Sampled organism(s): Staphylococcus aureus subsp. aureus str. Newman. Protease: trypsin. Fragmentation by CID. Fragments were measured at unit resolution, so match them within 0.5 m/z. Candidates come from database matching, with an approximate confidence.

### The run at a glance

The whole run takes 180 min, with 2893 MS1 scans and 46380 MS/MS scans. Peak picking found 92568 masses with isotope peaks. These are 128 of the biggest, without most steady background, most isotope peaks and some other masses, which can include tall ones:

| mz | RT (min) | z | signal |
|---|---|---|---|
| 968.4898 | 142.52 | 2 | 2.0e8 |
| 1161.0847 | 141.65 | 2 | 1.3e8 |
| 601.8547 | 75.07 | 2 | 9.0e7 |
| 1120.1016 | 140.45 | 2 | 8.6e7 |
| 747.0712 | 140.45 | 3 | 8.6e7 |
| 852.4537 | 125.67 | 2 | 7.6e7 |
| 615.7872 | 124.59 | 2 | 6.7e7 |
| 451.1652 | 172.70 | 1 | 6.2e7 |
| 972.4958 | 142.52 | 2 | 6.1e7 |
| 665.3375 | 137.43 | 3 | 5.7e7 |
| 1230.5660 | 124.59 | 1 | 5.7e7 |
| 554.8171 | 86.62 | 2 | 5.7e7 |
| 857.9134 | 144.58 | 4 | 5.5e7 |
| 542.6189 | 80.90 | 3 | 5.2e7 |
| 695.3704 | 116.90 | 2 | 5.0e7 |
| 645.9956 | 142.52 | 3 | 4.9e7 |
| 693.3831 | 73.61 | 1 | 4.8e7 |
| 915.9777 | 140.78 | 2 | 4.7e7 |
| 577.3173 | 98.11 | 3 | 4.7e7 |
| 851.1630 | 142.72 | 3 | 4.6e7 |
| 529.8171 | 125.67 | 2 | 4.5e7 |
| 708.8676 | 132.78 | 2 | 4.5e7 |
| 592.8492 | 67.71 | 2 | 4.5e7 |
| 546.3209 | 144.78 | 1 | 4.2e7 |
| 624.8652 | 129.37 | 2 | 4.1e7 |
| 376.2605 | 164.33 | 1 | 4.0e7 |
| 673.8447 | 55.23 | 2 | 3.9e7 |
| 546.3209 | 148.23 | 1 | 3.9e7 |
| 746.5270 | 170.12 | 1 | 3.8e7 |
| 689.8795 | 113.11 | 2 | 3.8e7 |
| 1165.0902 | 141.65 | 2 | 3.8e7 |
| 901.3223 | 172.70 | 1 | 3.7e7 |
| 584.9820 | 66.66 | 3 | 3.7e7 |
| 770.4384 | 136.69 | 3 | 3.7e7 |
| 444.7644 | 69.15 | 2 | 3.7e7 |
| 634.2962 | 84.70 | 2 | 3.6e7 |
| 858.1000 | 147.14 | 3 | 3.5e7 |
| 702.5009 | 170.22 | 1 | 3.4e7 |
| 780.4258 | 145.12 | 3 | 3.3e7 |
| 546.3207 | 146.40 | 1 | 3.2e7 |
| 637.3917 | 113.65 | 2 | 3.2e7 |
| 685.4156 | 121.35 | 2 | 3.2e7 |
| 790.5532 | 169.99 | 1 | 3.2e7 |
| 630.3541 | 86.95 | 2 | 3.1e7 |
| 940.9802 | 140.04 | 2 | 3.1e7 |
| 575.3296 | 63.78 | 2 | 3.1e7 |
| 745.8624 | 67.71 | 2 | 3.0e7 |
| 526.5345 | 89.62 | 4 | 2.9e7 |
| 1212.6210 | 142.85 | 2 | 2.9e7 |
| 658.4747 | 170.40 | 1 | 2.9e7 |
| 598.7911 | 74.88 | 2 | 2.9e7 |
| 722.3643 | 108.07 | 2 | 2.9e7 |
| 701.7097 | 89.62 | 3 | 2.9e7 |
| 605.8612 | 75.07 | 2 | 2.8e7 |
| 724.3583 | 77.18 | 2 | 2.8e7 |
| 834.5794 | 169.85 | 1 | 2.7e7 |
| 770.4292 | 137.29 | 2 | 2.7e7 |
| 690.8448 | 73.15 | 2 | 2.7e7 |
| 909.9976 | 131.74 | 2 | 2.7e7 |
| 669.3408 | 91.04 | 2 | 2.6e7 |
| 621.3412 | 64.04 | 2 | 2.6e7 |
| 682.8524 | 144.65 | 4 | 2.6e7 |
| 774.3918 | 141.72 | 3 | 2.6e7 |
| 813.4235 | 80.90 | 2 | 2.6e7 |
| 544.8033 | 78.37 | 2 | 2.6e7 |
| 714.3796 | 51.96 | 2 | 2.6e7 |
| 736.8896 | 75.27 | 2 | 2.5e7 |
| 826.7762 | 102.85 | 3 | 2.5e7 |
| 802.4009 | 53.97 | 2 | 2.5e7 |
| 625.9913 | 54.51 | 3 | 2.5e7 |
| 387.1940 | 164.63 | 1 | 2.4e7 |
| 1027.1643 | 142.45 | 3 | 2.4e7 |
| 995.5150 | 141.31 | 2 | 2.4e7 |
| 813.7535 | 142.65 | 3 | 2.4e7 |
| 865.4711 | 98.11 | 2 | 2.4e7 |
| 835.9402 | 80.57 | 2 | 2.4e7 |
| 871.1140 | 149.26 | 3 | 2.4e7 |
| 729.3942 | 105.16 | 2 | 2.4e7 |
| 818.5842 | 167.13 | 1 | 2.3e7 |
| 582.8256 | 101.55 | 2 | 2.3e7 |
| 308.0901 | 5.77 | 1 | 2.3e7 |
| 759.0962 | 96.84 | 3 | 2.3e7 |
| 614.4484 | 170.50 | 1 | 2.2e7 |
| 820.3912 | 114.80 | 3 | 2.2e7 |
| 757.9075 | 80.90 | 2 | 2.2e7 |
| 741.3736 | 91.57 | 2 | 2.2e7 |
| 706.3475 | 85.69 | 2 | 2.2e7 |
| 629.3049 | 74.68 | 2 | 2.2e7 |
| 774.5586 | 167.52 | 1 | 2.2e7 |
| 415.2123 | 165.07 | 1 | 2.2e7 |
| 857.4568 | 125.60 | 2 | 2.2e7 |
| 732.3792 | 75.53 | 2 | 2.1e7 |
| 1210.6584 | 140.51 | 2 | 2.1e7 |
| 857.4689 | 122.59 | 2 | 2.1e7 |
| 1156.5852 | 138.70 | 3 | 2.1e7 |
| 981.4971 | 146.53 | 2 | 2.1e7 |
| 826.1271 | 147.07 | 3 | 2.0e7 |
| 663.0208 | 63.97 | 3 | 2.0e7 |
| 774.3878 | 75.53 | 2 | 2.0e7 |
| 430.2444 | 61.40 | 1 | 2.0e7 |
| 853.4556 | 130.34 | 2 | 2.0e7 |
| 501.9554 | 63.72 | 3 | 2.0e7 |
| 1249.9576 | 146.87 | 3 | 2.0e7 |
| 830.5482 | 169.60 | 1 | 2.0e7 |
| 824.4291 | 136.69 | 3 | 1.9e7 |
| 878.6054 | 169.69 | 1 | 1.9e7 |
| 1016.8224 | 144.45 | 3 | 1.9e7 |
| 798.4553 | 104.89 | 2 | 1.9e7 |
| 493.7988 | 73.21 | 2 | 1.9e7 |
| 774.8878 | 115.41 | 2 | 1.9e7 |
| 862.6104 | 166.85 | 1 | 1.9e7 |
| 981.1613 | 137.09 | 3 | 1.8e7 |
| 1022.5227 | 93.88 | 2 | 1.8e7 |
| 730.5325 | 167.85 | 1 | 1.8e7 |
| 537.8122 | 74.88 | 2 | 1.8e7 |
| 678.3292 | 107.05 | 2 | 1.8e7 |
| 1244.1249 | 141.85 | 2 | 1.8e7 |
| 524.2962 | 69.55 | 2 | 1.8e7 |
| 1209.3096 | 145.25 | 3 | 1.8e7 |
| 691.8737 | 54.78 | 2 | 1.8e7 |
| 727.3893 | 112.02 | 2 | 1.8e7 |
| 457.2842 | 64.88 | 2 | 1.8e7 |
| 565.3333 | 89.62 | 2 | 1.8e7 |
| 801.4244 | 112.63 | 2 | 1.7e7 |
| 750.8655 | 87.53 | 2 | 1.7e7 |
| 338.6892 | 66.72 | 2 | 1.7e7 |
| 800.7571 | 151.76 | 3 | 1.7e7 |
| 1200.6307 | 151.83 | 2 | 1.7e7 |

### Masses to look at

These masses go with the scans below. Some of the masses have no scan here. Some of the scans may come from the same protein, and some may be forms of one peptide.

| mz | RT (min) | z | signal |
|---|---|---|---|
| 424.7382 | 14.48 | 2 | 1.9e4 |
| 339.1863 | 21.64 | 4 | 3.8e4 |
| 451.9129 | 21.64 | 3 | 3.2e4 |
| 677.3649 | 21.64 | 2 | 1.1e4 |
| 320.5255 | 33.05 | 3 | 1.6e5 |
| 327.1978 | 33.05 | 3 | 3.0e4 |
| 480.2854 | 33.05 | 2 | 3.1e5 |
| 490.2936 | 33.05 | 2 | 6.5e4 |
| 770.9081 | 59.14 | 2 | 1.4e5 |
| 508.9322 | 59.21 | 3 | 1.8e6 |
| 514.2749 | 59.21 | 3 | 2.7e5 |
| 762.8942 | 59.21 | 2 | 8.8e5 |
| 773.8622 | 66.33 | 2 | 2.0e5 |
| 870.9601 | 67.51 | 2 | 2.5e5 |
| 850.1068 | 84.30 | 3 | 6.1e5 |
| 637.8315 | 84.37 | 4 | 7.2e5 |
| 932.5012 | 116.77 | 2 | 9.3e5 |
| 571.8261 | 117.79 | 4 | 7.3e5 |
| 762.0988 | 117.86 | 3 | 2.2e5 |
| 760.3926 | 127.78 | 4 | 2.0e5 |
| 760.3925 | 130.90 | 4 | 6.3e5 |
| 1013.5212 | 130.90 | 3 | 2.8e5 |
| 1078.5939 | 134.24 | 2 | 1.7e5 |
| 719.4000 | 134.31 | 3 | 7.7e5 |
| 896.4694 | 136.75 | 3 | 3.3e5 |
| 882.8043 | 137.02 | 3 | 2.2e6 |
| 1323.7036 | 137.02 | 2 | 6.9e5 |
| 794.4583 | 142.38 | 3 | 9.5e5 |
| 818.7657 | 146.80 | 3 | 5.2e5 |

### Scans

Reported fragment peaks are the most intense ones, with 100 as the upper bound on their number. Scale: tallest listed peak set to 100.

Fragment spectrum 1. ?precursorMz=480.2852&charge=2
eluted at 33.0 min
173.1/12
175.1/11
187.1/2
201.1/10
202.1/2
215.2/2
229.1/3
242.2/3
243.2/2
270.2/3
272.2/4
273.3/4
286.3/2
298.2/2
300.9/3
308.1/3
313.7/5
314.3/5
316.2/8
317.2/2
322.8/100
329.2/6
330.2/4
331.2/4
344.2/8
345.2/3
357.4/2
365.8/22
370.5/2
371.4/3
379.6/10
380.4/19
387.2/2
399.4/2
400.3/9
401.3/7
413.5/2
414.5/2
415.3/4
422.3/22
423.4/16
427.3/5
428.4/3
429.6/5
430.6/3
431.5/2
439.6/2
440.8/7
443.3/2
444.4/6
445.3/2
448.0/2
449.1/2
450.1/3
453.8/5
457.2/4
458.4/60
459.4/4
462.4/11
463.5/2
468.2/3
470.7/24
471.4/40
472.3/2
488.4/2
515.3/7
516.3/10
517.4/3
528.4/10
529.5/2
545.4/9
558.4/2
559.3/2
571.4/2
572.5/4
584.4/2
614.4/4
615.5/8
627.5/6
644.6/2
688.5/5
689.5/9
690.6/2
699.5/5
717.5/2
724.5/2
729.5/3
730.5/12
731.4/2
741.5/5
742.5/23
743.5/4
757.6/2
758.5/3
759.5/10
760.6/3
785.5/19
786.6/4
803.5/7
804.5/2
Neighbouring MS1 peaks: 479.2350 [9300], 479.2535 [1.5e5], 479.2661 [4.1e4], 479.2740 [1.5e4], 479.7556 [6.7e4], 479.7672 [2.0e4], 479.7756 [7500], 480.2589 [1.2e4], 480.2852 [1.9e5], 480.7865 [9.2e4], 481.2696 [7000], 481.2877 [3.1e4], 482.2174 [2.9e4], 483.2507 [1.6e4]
Interpretation: TVDVTIRR
Match confidence: 0.99
Competing matches: none close
Source protein: Transcriptional regulatory protein WalR (walR, A6QD57)
Ions assigned: a2 at 173.1; y1 at 175.1; b2 at 201.1; b3 at 316.2; y5(2+) at 322.8; y2 at 331.2; y6(2+) at 380.4; b4 at 415.3; y3-17 at 427.3; y3 at 444.4; y3+i at 445.3; precursor-18(2+) at 471.4; b5 at 516.3; b5+i at 517.4; y4-17 at 528.4; y4-17+i at 529.5; y4 at 545.4; y5-17 at 627.5; y6-18 at 741.5; y6-17 at 742.5; y6-17+i at 743.5; y6 at 759.5; y6+i at 760.6; b7 at 785.5; b7+i at 786.6

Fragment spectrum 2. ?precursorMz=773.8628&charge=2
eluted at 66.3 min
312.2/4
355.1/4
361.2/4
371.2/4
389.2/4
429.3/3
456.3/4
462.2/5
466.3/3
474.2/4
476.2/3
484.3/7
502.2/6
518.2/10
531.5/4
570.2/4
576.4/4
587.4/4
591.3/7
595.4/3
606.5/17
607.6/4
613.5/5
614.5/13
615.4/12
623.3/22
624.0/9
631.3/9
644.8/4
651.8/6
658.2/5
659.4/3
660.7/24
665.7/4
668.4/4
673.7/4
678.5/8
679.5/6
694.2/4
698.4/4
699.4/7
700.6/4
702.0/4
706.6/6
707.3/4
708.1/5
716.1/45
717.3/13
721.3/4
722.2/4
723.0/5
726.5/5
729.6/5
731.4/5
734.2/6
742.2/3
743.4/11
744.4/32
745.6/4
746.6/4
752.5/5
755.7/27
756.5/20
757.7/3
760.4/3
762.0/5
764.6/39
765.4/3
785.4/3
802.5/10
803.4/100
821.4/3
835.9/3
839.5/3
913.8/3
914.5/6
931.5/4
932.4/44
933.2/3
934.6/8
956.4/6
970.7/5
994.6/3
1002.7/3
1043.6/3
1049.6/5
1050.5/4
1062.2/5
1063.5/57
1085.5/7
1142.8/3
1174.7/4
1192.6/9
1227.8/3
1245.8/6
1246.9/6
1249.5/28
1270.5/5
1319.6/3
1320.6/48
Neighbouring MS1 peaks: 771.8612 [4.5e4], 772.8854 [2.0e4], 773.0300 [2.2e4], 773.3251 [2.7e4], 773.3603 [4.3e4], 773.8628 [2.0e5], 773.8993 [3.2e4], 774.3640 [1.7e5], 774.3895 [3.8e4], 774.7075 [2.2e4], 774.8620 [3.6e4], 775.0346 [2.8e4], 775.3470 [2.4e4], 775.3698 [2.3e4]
Interpretation: ILAGEMEPDEGSYK[+8.0142]
Match confidence: 0.99
Competing matches: none close
Source protein: ABC transporter ATP-binding protein (NWMN_1303, A0A0H3KCP0)
Ions assigned: a5 at 456.3; y4 at 462.2; b5-18 at 466.3; b5 at 484.3; a6 at 587.4; y5 at 591.3; y12(2+) at 660.7; b7 at 744.4; b7+i at 745.6; precursor-18(2+) at 764.6; y7-18 at 785.4; y7 at 803.4; y8-18 at 914.5; y8 at 932.4; y8+i at 933.2; b9 at 956.4; y9 at 1063.5; b10 at 1085.5; y10 at 1192.6; y11 at 1249.5; y12 at 1320.6

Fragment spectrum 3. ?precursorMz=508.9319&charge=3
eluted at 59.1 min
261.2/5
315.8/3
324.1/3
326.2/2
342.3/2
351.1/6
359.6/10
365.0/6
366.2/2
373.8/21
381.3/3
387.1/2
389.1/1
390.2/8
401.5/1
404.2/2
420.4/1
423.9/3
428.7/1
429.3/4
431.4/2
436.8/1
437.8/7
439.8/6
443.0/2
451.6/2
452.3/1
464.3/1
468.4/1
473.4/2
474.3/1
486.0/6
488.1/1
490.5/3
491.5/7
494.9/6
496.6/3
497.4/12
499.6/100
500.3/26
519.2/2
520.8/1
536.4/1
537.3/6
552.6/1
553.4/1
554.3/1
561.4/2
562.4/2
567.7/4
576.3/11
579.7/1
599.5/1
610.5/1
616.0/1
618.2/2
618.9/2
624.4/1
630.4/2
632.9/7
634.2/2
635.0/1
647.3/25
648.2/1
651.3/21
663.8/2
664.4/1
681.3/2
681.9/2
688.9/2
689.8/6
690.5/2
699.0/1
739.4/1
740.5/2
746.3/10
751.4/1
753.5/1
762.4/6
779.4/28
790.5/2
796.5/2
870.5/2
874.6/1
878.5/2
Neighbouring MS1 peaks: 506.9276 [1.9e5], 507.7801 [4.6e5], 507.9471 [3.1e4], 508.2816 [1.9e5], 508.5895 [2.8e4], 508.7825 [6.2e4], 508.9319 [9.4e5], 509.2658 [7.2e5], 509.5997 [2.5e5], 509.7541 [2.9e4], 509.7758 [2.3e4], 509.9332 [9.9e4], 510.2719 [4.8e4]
Interpretation: KQFDQVQNYINK
Match confidence: 0.99
Competing matches: none close
Source protein: Putative aldehyde dehydrogenase (SAV2122, Q99SD6)
Ions assigned: y2 at 261.2; b5(2+) at 324.1; y5(2+) at 326.2; b6(2+) at 373.8; y6(2+) at 390.2; b3 at 404.2; b7(2+) at 437.8; y7(2+) at 439.8; y4 at 537.3; y9(2+) at 561.4; b9(2+) at 576.3; b10(2+) at 632.9; b5 at 647.3; b5+i at 648.2; y5 at 651.3; b6 at 746.3; y6-17 at 762.4; y6 at 779.4

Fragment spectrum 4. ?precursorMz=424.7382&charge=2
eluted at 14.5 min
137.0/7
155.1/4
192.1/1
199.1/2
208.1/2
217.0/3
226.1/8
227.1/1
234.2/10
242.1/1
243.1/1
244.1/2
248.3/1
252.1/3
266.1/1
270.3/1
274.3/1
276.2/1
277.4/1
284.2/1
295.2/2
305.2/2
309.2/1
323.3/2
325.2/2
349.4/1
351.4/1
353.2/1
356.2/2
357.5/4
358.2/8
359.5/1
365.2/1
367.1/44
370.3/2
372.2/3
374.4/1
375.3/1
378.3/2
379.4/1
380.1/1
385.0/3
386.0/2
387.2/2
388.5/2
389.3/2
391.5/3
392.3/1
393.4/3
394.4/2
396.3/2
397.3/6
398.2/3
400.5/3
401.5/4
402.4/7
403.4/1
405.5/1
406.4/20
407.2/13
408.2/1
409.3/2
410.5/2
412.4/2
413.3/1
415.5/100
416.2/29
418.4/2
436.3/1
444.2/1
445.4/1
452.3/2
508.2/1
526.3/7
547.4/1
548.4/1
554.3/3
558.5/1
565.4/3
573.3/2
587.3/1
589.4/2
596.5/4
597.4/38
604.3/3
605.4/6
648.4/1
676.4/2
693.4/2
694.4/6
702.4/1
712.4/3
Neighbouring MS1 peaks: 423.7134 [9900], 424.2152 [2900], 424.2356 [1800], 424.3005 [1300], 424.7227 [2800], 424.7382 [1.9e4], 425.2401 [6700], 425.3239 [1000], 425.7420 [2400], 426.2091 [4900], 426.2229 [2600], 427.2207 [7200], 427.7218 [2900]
Interpretation: DK[+8.0142]AEIEK[+8.0142]
Match confidence: 0.99
Competing matches: none close
Source protein: Fructose-bisphosphate aldolase class 1 (fda, A6QK93)
Ions assigned: y1 at 155.1; b2-18 at 234.2; b2 at 252.1; a3 at 295.2; b3 at 323.3; y6(2+) at 367.1; y3 at 397.3; precursor-18(2+) at 415.5; b4 at 452.3; y4 at 526.3; b5 at 565.4; y5 at 597.4; b6-18 at 676.4; b6 at 694.4

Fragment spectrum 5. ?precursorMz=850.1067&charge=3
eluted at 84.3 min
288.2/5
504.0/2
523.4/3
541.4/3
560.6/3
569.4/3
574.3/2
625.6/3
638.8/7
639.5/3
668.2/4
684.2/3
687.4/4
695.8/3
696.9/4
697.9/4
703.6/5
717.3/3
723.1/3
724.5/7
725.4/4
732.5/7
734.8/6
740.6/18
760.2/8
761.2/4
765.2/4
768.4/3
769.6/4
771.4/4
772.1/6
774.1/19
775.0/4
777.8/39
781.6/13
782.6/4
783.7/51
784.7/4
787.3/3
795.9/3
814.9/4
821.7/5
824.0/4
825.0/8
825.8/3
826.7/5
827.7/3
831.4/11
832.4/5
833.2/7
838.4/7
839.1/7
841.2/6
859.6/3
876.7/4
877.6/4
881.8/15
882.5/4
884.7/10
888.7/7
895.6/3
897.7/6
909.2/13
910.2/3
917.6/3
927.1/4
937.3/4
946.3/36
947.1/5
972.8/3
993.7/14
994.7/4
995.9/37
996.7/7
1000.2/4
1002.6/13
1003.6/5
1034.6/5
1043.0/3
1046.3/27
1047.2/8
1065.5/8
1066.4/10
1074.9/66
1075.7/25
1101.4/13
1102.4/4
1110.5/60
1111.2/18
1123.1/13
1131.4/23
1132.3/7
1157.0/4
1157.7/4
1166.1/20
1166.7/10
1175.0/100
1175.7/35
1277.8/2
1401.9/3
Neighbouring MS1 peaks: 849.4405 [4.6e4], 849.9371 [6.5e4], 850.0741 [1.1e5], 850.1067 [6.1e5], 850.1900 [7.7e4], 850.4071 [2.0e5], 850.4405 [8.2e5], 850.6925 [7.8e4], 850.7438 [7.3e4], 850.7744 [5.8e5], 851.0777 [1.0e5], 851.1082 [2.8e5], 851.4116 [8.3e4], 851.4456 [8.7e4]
Interpretation: SIEAGTVEINEAGRKPDLPFGGYK
Match confidence: 0.99
Competing matches: none close
Source protein: Putative aldehyde dehydrogenase (SAV2122, Q99SD6)
Ions assigned: y21(3+) at 740.6; y7 at 781.6; y7+i at 782.6; y22(3+) at 783.7; b8 at 787.3; y15(2+) at 825.0; y16(2+) at 881.8; b17(2+) at 884.7; y17(2+) at 946.3; y9 at 993.7; y9+i at 994.7; y18(2+) at 995.9; y19(2+) at 1046.3; y20(2+) at 1074.9; y21-18(2+) or y21-17(2+) at 1101.4; y21(2+) at 1110.5; y22-17(2+) or y22-18(2+) at 1166.1; y22(2+) at 1175.0; y11 at 1277.8

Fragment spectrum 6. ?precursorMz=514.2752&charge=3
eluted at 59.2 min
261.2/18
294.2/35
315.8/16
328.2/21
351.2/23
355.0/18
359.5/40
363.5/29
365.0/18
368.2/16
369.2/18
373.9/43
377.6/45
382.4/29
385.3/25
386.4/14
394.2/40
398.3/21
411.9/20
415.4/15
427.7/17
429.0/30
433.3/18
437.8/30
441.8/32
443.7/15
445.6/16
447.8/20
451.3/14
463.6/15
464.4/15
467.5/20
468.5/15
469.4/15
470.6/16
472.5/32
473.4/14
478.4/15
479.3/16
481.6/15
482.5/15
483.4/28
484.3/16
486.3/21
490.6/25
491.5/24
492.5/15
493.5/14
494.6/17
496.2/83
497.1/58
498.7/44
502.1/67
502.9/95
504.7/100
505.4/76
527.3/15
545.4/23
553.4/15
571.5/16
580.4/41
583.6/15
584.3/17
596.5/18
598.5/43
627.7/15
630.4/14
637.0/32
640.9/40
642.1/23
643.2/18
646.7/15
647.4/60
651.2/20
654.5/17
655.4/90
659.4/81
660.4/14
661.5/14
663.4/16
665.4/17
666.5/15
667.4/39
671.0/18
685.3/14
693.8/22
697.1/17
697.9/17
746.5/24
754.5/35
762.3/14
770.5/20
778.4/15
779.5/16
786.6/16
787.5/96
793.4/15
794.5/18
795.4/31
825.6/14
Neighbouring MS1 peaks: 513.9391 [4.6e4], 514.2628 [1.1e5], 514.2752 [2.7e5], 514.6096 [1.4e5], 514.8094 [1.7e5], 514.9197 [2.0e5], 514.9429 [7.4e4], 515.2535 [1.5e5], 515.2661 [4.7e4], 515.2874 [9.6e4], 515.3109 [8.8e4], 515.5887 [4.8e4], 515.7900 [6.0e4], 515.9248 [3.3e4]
Interpretation: K[+8.0142]QFDQVQNYINK[+8.0142]
Match confidence: 0.99
Competing matches: none close
Source protein: Putative aldehyde dehydrogenase (SAV2122, Q99SD6)
Ions assigned: b6(2+) at 377.6; y3 at 382.4; y6(2+) at 394.2; b7(2+) at 441.8; b8(2+) at 498.7; b4 at 527.3; y4 at 545.4; b9(2+) at 580.4; b10(2+) at 637.0; b5 at 655.4; y5 at 659.4; y5+i at 660.4; b6 at 754.5; y6 at 787.5

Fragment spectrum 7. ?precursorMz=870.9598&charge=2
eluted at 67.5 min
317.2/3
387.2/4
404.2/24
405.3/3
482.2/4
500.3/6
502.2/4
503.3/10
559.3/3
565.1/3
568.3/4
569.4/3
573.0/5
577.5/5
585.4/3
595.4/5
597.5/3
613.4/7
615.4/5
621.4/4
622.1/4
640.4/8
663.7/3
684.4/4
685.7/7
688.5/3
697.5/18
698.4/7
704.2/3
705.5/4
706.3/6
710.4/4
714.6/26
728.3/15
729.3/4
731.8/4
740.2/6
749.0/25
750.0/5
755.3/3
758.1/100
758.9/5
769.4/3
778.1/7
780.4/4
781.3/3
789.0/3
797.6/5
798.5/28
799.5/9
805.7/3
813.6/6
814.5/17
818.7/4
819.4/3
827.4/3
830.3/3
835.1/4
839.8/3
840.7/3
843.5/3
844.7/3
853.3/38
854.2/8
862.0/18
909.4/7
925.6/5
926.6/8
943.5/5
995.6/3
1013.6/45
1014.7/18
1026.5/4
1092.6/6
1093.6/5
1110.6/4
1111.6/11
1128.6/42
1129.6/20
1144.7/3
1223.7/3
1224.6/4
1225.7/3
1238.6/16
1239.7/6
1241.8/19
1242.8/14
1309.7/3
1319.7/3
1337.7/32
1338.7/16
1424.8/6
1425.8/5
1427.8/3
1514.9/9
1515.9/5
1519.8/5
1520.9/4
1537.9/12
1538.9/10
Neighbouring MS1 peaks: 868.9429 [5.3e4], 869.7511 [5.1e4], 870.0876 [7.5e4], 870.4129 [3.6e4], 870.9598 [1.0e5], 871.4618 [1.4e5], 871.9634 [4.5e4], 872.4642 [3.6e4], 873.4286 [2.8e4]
Interpretation: ILSGELDSQTGHVSLGK
Match confidence: 0.99
Competing matches: none close
Source protein: ABC transporter ATP-binding protein (NWMN_1303, A0A0H3KCP0)
Ions assigned: y3 at 317.2; y4-17 at 387.2; y4 at 404.2; y4+i at 405.3; b5-18 at 482.2; b5 at 500.3; y5 at 503.3; a6 at 585.4; b6-18 at 595.4; b6 at 613.4; y6 at 640.4; y7 at 697.5; y7+i at 698.4; b7-18 at 710.4; y14(2+) at 714.6; b7 at 728.3; b7+i at 729.3; y15-18(2+) at 749.0; y15(2+) at 758.1; y8-18 at 780.4; y8-18+i at 781.3; y8 at 798.5; y8+i at 799.5; y16(2+) at 814.5; precursor-18(2+) at 862.0; b9-18 at 925.6; b9 at 943.5; y10-18 at 995.6; y10 at 1013.6; y10+i at 1014.7; b10-18 at 1026.5; y11-18 at 1110.6; y11-17 at 1111.6; y11 at 1128.6; y11+i at 1129.6; y12-18 at 1223.7; y12-17 at 1224.6; y12-17+i at 1225.7; b12 at 1238.6; b12+i at 1239.7; y12 at 1241.8; y12+i at 1242.8; b13-18 at 1319.7; b13 at 1337.7; b13+i at 1338.7; b14 at 1424.8; b14+i at 1425.8; y14 at 1427.8; y15 at 1514.9; y15+i at 1515.9; b15-18 at 1519.8; b15 at 1537.9; b15+i at 1538.9

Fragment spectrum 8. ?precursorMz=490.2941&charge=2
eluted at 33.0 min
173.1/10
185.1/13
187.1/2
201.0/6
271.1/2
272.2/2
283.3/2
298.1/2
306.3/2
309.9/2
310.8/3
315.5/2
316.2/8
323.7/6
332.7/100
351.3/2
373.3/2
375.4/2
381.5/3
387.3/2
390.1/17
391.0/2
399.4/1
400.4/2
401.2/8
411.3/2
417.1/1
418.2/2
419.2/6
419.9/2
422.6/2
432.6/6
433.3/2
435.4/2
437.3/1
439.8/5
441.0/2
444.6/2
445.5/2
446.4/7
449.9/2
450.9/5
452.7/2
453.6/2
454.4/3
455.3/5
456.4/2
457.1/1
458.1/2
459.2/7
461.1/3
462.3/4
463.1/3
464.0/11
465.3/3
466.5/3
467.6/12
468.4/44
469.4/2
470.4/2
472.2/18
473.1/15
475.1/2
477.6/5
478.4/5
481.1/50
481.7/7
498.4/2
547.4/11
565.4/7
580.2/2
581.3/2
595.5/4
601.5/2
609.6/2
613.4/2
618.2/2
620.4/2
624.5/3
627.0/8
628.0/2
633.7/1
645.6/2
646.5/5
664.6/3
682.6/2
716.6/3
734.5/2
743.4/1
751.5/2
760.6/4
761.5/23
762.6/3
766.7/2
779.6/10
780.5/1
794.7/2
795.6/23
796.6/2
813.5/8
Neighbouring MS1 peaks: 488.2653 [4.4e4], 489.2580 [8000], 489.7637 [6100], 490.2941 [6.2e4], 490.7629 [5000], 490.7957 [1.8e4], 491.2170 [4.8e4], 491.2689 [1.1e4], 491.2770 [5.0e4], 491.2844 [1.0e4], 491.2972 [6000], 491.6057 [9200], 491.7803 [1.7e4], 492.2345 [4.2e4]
Against scan 1, this peptide measures about 20.02 Da heavier. Recurring here: that scan's b2 and b3. Shifted by that mass, divided by the ion's charge: scan 1's y2 to 351.3, y4 to 565.4, y5(2+) to 332.7, y6 to 779.6.
Interpretation: TVDVTIR[+10.0083]R[+10.0083]
Match confidence: 0.99
Competing matches: none close
Source protein: Transcriptional regulatory protein WalR (walR, A6QD57)
Ions assigned: a2 at 173.1; y1 at 185.1; b2 at 201.0; b3 at 316.2; y5(2+) at 332.7; y2 at 351.3; y3-18 at 446.4; precursor-18(2+) at 481.1; y4-18 at 547.4; y4 at 565.4; y5-18 at 646.5; y5 at 664.6; y6-18 at 761.5; y6-18+i at 762.6; y6 at 779.6; y6+i at 780.5; b7 at 795.6; b7+i at 796.6

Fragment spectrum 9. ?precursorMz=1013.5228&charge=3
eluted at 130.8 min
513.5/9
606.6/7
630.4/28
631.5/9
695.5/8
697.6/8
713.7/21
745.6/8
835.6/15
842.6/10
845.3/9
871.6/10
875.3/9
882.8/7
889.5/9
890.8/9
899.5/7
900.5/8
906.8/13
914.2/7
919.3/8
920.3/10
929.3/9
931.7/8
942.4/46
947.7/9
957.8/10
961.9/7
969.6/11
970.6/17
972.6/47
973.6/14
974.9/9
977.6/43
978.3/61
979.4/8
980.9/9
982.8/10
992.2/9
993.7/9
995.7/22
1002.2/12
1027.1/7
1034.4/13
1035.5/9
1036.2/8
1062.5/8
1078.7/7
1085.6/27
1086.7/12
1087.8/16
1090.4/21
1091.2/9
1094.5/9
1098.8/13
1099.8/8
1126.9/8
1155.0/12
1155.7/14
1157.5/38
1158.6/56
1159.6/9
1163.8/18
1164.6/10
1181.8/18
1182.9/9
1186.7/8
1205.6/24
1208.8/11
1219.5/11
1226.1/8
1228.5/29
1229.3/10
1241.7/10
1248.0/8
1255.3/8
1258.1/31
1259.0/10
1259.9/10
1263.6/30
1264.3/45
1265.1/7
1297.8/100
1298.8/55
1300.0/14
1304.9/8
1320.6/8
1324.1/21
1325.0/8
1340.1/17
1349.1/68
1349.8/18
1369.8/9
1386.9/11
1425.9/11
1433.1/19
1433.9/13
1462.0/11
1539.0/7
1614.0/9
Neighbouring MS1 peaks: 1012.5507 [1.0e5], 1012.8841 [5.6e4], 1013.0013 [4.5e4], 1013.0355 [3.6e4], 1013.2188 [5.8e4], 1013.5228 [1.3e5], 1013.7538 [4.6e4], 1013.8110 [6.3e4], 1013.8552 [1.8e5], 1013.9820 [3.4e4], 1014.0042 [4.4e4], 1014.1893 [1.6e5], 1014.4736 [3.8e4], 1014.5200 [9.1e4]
Interpretation: VDKGLAEEQN[+0.9840]GVQLMKPIDNLDNLLDR
Match confidence: 0.98
Competing matches: none close
Source protein: Fructose-bisphosphate aldolase class 1 (fda, A6QK93)
Ions assigned: b5 at 513.5; y5 at 630.4; y5+i at 631.5; b7-18 at 695.5; y6 at 745.6; y14(2+) at 835.6; b8 at 842.6; b16(2+) at 871.6; b17(2+) at 920.3; y25(3+) at 942.4; b9 at 970.6; y8 at 972.6; y8+i at 973.6; y17(2+) at 977.6; b10 at 1085.6; b10+i at 1086.7; y9 at 1087.8; y20(2+) at 1163.8; y21(2+) at 1228.5; b12 at 1241.7; y22(2+) at 1263.6; y11 at 1297.8; y11+i at 1298.8; y24(2+) at 1349.1; b13 at 1369.8; y12 at 1425.9; b26(2+) at 1433.1; b15 at 1614.0

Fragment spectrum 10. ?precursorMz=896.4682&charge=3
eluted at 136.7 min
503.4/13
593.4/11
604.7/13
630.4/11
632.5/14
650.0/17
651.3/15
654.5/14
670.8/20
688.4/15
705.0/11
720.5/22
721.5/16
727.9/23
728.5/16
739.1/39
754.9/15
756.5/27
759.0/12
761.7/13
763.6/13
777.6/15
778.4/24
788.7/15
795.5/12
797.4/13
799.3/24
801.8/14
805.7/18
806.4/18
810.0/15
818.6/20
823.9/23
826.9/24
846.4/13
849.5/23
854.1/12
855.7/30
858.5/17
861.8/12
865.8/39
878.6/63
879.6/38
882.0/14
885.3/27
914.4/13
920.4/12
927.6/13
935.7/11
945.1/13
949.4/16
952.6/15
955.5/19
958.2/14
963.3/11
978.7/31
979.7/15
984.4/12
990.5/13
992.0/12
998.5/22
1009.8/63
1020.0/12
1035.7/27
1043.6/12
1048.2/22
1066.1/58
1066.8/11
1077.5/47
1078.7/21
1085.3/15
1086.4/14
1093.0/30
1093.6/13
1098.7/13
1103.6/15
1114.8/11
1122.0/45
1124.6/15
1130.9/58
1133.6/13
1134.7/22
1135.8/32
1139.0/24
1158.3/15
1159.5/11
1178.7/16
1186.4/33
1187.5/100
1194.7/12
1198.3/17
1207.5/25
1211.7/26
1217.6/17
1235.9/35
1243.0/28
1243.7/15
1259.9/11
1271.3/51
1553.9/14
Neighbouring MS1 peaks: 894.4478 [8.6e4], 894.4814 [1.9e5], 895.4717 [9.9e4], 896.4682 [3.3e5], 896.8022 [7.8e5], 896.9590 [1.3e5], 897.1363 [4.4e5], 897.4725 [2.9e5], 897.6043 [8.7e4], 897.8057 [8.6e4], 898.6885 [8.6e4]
Interpretation: SNILELNEQGIK[+57.0215]DVVEQQFEVAK
Match confidence: 0.30
Competing matches: SNILELNEQGIKDVVE[+57.0215]QQFEVAK 0.25; SNILELNEQGIKD[+57.0215]VVEQQFEVAK 0.15; anything else 0.30
Localization is not certain.
Source protein: Fructose-bisphosphate aldolase class 1 (fda, A6QK93), if the peptide is right
Ions assigned for the first candidate: y5 at 593.4; y12(2+) at 739.1; b13(2+) or a7 at 756.5; y13(2+) at 795.5; y7 at 849.5; b15(2+) at 855.7; b16(2+) at 920.4; y16(2+) at 952.6; y8 at 978.7; y8+i at 979.7; b17(2+) at 984.4; y17(2+) at 1009.8; b18(2+) at 1048.2; y18(2+) at 1066.1; y9 at 1077.5; y9+i at 1078.7; b10 at 1098.7; b19(2+) at 1122.0; y19(2+) at 1130.9; b20(2+) at 1186.4; y20(2+) at 1187.5; b11 at 1211.7; b21(2+) at 1235.9; y21(2+) at 1243.7; b22(2+) at 1271.3

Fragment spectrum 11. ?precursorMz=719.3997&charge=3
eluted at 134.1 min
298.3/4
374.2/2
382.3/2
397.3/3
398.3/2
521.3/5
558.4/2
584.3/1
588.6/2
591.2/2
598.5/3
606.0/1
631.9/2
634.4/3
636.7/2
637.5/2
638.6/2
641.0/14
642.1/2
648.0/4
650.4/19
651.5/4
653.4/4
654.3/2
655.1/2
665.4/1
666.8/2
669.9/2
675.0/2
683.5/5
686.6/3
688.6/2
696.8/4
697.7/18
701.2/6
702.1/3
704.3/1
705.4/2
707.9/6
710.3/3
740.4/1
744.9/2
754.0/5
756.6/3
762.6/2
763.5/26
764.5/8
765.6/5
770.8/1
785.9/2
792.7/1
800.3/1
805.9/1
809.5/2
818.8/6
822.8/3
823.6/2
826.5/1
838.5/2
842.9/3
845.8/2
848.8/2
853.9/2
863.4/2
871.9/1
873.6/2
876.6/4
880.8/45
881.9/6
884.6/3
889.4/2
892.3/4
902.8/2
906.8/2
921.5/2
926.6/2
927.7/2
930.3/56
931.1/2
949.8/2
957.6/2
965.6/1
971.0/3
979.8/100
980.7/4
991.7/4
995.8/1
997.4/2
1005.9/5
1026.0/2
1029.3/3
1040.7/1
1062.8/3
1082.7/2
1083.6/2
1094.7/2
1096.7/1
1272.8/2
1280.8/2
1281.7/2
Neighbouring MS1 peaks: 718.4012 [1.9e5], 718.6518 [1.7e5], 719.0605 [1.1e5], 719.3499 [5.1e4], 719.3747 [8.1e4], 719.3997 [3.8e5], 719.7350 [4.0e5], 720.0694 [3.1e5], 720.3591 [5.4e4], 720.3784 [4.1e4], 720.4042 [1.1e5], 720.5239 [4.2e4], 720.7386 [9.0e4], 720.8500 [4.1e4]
Interpretation: VVVVDDEKPIADILEFNLK
Match confidence: 0.99
Competing matches: none close
Source protein: Transcriptional regulatory protein WalR (walR, A6QD57)
Ions assigned: b3 at 298.3; b4 at 397.3; y4 at 521.3; b12(2+) at 641.0; y5 at 650.4; y5+i at 651.5; b13(2+) at 697.7; y12(2+) at 701.2; b14(2+) at 754.0; y6 at 763.5; y6+i at 764.5; y7 at 876.6; y15(2+) at 880.8; b8 at 884.6; y16(2+) at 930.3; y17(2+) at 979.8; y8 at 991.7; y18(2+) at 1029.3; y9 at 1062.8; b10 at 1094.7; b12 at 1280.8; b12+i at 1281.7

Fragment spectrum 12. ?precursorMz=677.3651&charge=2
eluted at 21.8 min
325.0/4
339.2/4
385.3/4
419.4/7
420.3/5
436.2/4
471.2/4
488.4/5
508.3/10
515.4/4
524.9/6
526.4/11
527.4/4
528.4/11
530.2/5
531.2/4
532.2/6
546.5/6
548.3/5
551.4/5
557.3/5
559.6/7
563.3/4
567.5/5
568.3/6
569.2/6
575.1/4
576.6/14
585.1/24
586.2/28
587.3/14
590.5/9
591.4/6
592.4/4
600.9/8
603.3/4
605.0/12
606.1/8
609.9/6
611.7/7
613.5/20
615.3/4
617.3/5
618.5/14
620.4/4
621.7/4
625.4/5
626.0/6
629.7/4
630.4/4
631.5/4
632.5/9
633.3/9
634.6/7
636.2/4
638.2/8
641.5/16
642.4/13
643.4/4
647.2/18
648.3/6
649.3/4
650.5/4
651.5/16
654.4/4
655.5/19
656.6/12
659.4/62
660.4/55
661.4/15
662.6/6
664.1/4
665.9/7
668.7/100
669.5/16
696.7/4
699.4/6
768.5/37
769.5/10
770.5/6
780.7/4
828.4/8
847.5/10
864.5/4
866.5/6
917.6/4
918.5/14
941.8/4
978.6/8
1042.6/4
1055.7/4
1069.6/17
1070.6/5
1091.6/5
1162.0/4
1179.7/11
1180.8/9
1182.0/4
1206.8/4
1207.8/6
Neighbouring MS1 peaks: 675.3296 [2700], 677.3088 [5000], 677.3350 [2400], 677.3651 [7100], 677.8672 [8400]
Interpretation: KRGEDIELTHR
Match confidence: 0.99
Competing matches: none close
Source protein: Transcriptional regulatory protein WalR (walR, A6QD57)
Ions assigned: y4-18 at 508.3; y4 at 526.4; y4+i at 527.4; b5-18 at 568.3; b5 at 586.2; b5+i at 587.3; b10(2+) at 590.5; y10(2+) at 613.5; y5 at 655.5; precursor-18(2+) at 668.7; b6 at 699.4; y6 at 768.5; y6+i at 769.5; y7-17 at 866.5; b9 at 1042.6; y9 at 1069.6; y9+i at 1070.6; b10 at 1179.7; b10+i at 1180.8

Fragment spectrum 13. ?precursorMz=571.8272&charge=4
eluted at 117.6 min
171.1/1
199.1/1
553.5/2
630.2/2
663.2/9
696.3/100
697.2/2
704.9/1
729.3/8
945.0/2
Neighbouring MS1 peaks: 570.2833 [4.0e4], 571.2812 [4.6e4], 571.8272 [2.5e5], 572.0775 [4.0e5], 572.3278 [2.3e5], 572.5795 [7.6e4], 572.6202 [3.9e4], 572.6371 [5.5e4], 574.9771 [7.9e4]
Interpretation: VVVVDDEKPIADILEFNLKK
Match confidence: 0.90
Competing matches: none close
Source protein: Transcriptional regulatory protein WalR (walR, A6QD57)
Ions assigned: b2 at 199.1; y14(3+) at 553.5; y17(3+) at 663.2; y18(3+) at 696.3; y19(3+) at 729.3

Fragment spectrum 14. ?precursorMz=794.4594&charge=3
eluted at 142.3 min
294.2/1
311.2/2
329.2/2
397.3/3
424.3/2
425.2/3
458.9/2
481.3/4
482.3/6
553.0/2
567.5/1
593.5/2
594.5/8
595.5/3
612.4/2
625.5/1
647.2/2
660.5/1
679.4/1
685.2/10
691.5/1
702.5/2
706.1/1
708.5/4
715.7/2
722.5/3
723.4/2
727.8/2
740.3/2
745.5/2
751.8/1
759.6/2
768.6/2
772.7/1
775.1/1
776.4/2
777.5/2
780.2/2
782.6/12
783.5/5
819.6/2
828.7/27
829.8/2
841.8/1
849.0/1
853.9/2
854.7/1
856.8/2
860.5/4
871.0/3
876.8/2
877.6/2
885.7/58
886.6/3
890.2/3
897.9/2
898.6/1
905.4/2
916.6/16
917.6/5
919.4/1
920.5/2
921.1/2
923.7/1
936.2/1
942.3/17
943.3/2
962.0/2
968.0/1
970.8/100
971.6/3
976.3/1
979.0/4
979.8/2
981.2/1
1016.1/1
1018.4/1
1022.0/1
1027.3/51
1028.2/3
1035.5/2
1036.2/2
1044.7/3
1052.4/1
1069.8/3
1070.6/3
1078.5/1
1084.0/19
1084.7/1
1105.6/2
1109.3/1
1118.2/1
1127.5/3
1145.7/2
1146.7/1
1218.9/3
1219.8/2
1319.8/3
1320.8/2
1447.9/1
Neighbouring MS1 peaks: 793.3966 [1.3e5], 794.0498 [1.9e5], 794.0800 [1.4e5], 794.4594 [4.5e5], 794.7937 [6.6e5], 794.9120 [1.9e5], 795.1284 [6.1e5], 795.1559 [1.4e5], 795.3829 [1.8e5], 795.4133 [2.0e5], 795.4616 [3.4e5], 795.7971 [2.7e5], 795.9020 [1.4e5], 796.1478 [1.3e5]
Interpretation: QSIIGINPNWLTKPILGEIFK
Match confidence: 0.99
Competing matches: none close
Source protein: Inositol-1-monophosphatase family protein (NWMN_0973, A0A0H3K837)
Ions assigned: b4-18 at 424.3; b4-17 at 425.2; b5-18 at 481.3; b6-18 at 594.5; b6-18+i at 595.5; y18(3+) at 685.2; b7-18 at 708.5; y14(2+) at 828.7; y15(2+) at 885.7; y8 at 916.6; y8+i at 917.6; y16(2+) at 942.3; y17(2+) at 970.8; b18-18(2+) at 979.0; y18(2+) at 1027.3; y19(2+) at 1084.0; b10-18 at 1105.6; y10 at 1145.7; y10+i at 1146.7; b12-18 at 1319.8; b12-18+i at 1320.8

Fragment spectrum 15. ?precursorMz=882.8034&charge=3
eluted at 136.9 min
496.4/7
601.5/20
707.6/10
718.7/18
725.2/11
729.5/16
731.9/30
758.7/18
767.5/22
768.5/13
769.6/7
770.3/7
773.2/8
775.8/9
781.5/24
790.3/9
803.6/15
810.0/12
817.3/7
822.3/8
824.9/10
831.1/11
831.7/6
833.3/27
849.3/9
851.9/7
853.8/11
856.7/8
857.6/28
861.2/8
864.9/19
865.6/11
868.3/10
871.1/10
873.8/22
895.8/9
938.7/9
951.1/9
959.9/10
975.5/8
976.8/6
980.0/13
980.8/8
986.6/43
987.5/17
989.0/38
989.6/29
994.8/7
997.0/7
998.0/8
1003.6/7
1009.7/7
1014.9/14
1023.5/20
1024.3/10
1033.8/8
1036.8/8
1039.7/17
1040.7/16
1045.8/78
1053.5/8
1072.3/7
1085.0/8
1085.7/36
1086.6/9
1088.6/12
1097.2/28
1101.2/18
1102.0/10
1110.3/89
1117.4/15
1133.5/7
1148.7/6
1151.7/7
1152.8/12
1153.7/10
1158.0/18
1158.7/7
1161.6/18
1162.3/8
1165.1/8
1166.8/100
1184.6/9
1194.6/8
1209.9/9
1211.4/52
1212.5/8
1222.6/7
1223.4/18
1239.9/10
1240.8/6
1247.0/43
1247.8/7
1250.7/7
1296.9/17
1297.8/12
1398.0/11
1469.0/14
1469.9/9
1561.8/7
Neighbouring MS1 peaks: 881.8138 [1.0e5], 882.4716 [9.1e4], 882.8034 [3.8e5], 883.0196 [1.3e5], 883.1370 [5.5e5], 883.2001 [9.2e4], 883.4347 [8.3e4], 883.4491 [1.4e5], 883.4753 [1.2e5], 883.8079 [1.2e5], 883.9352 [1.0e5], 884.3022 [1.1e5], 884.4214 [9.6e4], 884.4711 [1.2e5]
Interpretation: SNILELNEQGIK[+8.0142]DVVEQQFEVAK[+8.0142]
Match confidence: 0.99
Competing matches: none close
Source protein: Fructose-bisphosphate aldolase class 1 (fda, A6QK93)
Ions assigned: y5 at 601.5; y12(2+) at 718.7; y6 at 729.5; b13(2+) at 731.9; b7-17 at 767.5; b7-17+i at 768.5; b14(2+) at 781.5; y14(2+) at 803.6; b15(2+) at 831.1; y7 at 857.6; b16(2+) at 895.8; b17(2+) at 959.9; y8 at 986.6; y8+i at 987.5; y17(2+) at 989.0; b18(2+) or b9-18 at 1023.5; y18(2+) at 1045.8; y9 at 1085.7; y9+i at 1086.6; b19(2+) at 1097.2; y19(2+) at 1110.3; b20-18(2+) at 1152.8; b20(2+) at 1161.6; y20(2+) at 1166.8; y10 at 1184.6; b21(2+) at 1211.4; y21(2+) at 1223.4; b22(2+) at 1247.0; b14 at 1561.8

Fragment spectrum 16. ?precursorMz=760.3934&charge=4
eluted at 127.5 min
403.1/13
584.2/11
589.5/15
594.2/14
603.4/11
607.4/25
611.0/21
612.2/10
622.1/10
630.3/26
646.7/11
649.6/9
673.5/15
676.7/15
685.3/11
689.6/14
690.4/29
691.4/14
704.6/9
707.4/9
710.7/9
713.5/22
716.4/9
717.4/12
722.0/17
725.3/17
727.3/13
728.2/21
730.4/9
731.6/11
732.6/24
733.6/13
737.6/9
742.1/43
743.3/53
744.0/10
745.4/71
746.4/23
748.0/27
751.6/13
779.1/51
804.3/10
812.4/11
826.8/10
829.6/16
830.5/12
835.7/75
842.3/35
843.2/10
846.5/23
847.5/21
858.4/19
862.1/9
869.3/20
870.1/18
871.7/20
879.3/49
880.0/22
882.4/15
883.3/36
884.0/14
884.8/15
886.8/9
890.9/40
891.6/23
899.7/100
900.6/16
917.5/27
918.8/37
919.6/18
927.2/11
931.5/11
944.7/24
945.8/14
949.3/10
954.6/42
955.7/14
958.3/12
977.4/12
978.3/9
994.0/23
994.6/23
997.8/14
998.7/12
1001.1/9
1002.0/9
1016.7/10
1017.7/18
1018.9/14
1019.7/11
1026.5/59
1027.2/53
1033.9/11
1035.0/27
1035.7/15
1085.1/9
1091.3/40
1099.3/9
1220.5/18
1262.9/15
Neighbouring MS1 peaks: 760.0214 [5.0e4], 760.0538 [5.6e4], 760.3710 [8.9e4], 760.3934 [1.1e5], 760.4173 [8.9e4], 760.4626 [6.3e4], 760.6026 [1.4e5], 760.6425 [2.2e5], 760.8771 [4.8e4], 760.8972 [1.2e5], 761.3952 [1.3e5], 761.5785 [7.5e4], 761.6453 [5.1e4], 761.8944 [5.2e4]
The same neutral mass as scan 9, at another charge, but 3 min earlier. The peaks in common include that scan's b8, b16(2+), y5, y6, y14(2+) and y17(2+).
Interpretation: VDKGLAEEQN[+0.9840]GVQLMKPIDNLDNLLDR
Match confidence: 0.95
Competing matches: none close
Source protein: Fructose-bisphosphate aldolase class 1 (fda, A6QK93)
Ions assigned: y3 at 403.1; b6 at 584.2; y5 at 630.3; y12(2+) or b7 at 713.5; b14(2+) at 742.1; y6 at 745.4; y6+i at 746.4; y13(2+) at 779.1; y14(2+) at 835.7; b8 at 842.3; b8+i at 843.2; y7 at 858.4; b16(2+) at 871.7; y15(2+) or y24(3+) at 899.7; y16(2+) at 949.3; y17(2+) at 977.4; y18(2+) at 1035.0; b20(2+) at 1091.3; y19(2+) at 1099.3

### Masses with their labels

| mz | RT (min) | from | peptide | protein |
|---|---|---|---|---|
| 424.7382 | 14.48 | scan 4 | DK[+8.0142]AEIEK[+8.0142] | fda |
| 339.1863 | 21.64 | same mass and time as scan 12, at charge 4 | KRGEDIELTHR | walR |
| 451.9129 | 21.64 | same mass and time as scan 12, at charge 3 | KRGEDIELTHR | walR |
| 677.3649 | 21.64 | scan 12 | KRGEDIELTHR | walR |
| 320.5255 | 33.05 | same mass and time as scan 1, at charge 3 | TVDVTIRR | walR |
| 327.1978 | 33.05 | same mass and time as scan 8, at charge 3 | TVDVTIR[+10.0083]R[+10.0083] | walR |
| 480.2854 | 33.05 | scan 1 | TVDVTIRR | walR |
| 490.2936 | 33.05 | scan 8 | TVDVTIR[+10.0083]R[+10.0083] | walR |
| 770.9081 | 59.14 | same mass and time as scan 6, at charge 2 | K[+8.0142]QFDQVQNYINK[+8.0142] | SAV2122 |
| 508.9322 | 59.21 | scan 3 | KQFDQVQNYINK | SAV2122 |
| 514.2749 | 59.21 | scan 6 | K[+8.0142]QFDQVQNYINK[+8.0142] | SAV2122 |
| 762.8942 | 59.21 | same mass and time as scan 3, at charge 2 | KQFDQVQNYINK | SAV2122 |
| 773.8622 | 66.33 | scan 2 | ILAGEMEPDEGSYK[+8.0142] | ABC transporter ATP-binding protein (A0A0H3KCP0) |
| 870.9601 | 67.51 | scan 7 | ILSGELDSQTGHVSLGK | ABC transporter ATP-binding protein (A0A0H3KCP0) |
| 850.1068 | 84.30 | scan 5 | SIEAGTVEINEAGRKPDLPFGGYK | SAV2122 |
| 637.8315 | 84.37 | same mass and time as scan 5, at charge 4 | SIEAGTVEINEAGRKPDLPFGGYK | SAV2122 |
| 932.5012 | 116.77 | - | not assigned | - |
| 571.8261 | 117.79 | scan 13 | VVVVDDEKPIADILEFNLKK | walR |
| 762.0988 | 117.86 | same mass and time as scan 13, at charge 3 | VVVVDDEKPIADILEFNLKK | walR |
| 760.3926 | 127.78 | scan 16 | VDKGLAEEQN[+0.9840]GVQLMKPIDNLDNLLDR | fda |
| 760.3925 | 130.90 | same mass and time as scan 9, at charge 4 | VDKGLAEEQN[+0.9840]GVQLMKPIDNLDNLLDR | fda |
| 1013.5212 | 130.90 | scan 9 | VDKGLAEEQN[+0.9840]GVQLMKPIDNLDNLLDR | fda |
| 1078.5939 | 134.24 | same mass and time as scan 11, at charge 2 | VVVVDDEKPIADILEFNLK | walR |
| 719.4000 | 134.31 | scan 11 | VVVVDDEKPIADILEFNLK | walR |
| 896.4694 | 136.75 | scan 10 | SNILELNEQGIK[+57.0215]DVVEQQFEVAK (only a guess) | fda, if the peptide is right |
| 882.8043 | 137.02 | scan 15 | SNILELNEQGIK[+8.0142]DVVEQQFEVAK[+8.0142] | fda |
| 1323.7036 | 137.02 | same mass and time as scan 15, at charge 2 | SNILELNEQGIK[+8.0142]DVVEQQFEVAK[+8.0142] | fda |
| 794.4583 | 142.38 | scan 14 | QSIIGINPNWLTKPILGEIFK | Inositol-1-monophosphatase family protein (A0A0H3K837) |
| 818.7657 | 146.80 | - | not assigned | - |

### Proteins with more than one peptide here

- Scans 1, 8, 11, 12 and 13: 4 peptides of Transcriptional regulatory protein WalR (walR, A6QD57). These scans cover residues 5-24, 151-161 and 197-204 of its 233 residues.
- Scans 2 and 7: 2 peptides of ABC transporter ATP-binding protein (NWMN_1303, A0A0H3KCP0). These scans cover residues 46-62 and 364-377 of its 533 residues.
- Scans 3, 5 and 6: 2 peptides of Putative aldehyde dehydrogenase (SAV2122, Q99SD6). These scans cover residues 325-336 and 425-448 of its 475 residues.
- Scans 4, 9, 15 and 16: 3 peptides of Fructose-bisphosphate aldolase class 1 (fda, A6QK93). These scans cover residues 102-128, 141-163 and 184-190 of its 296 residues. Scan 10 may belong here too.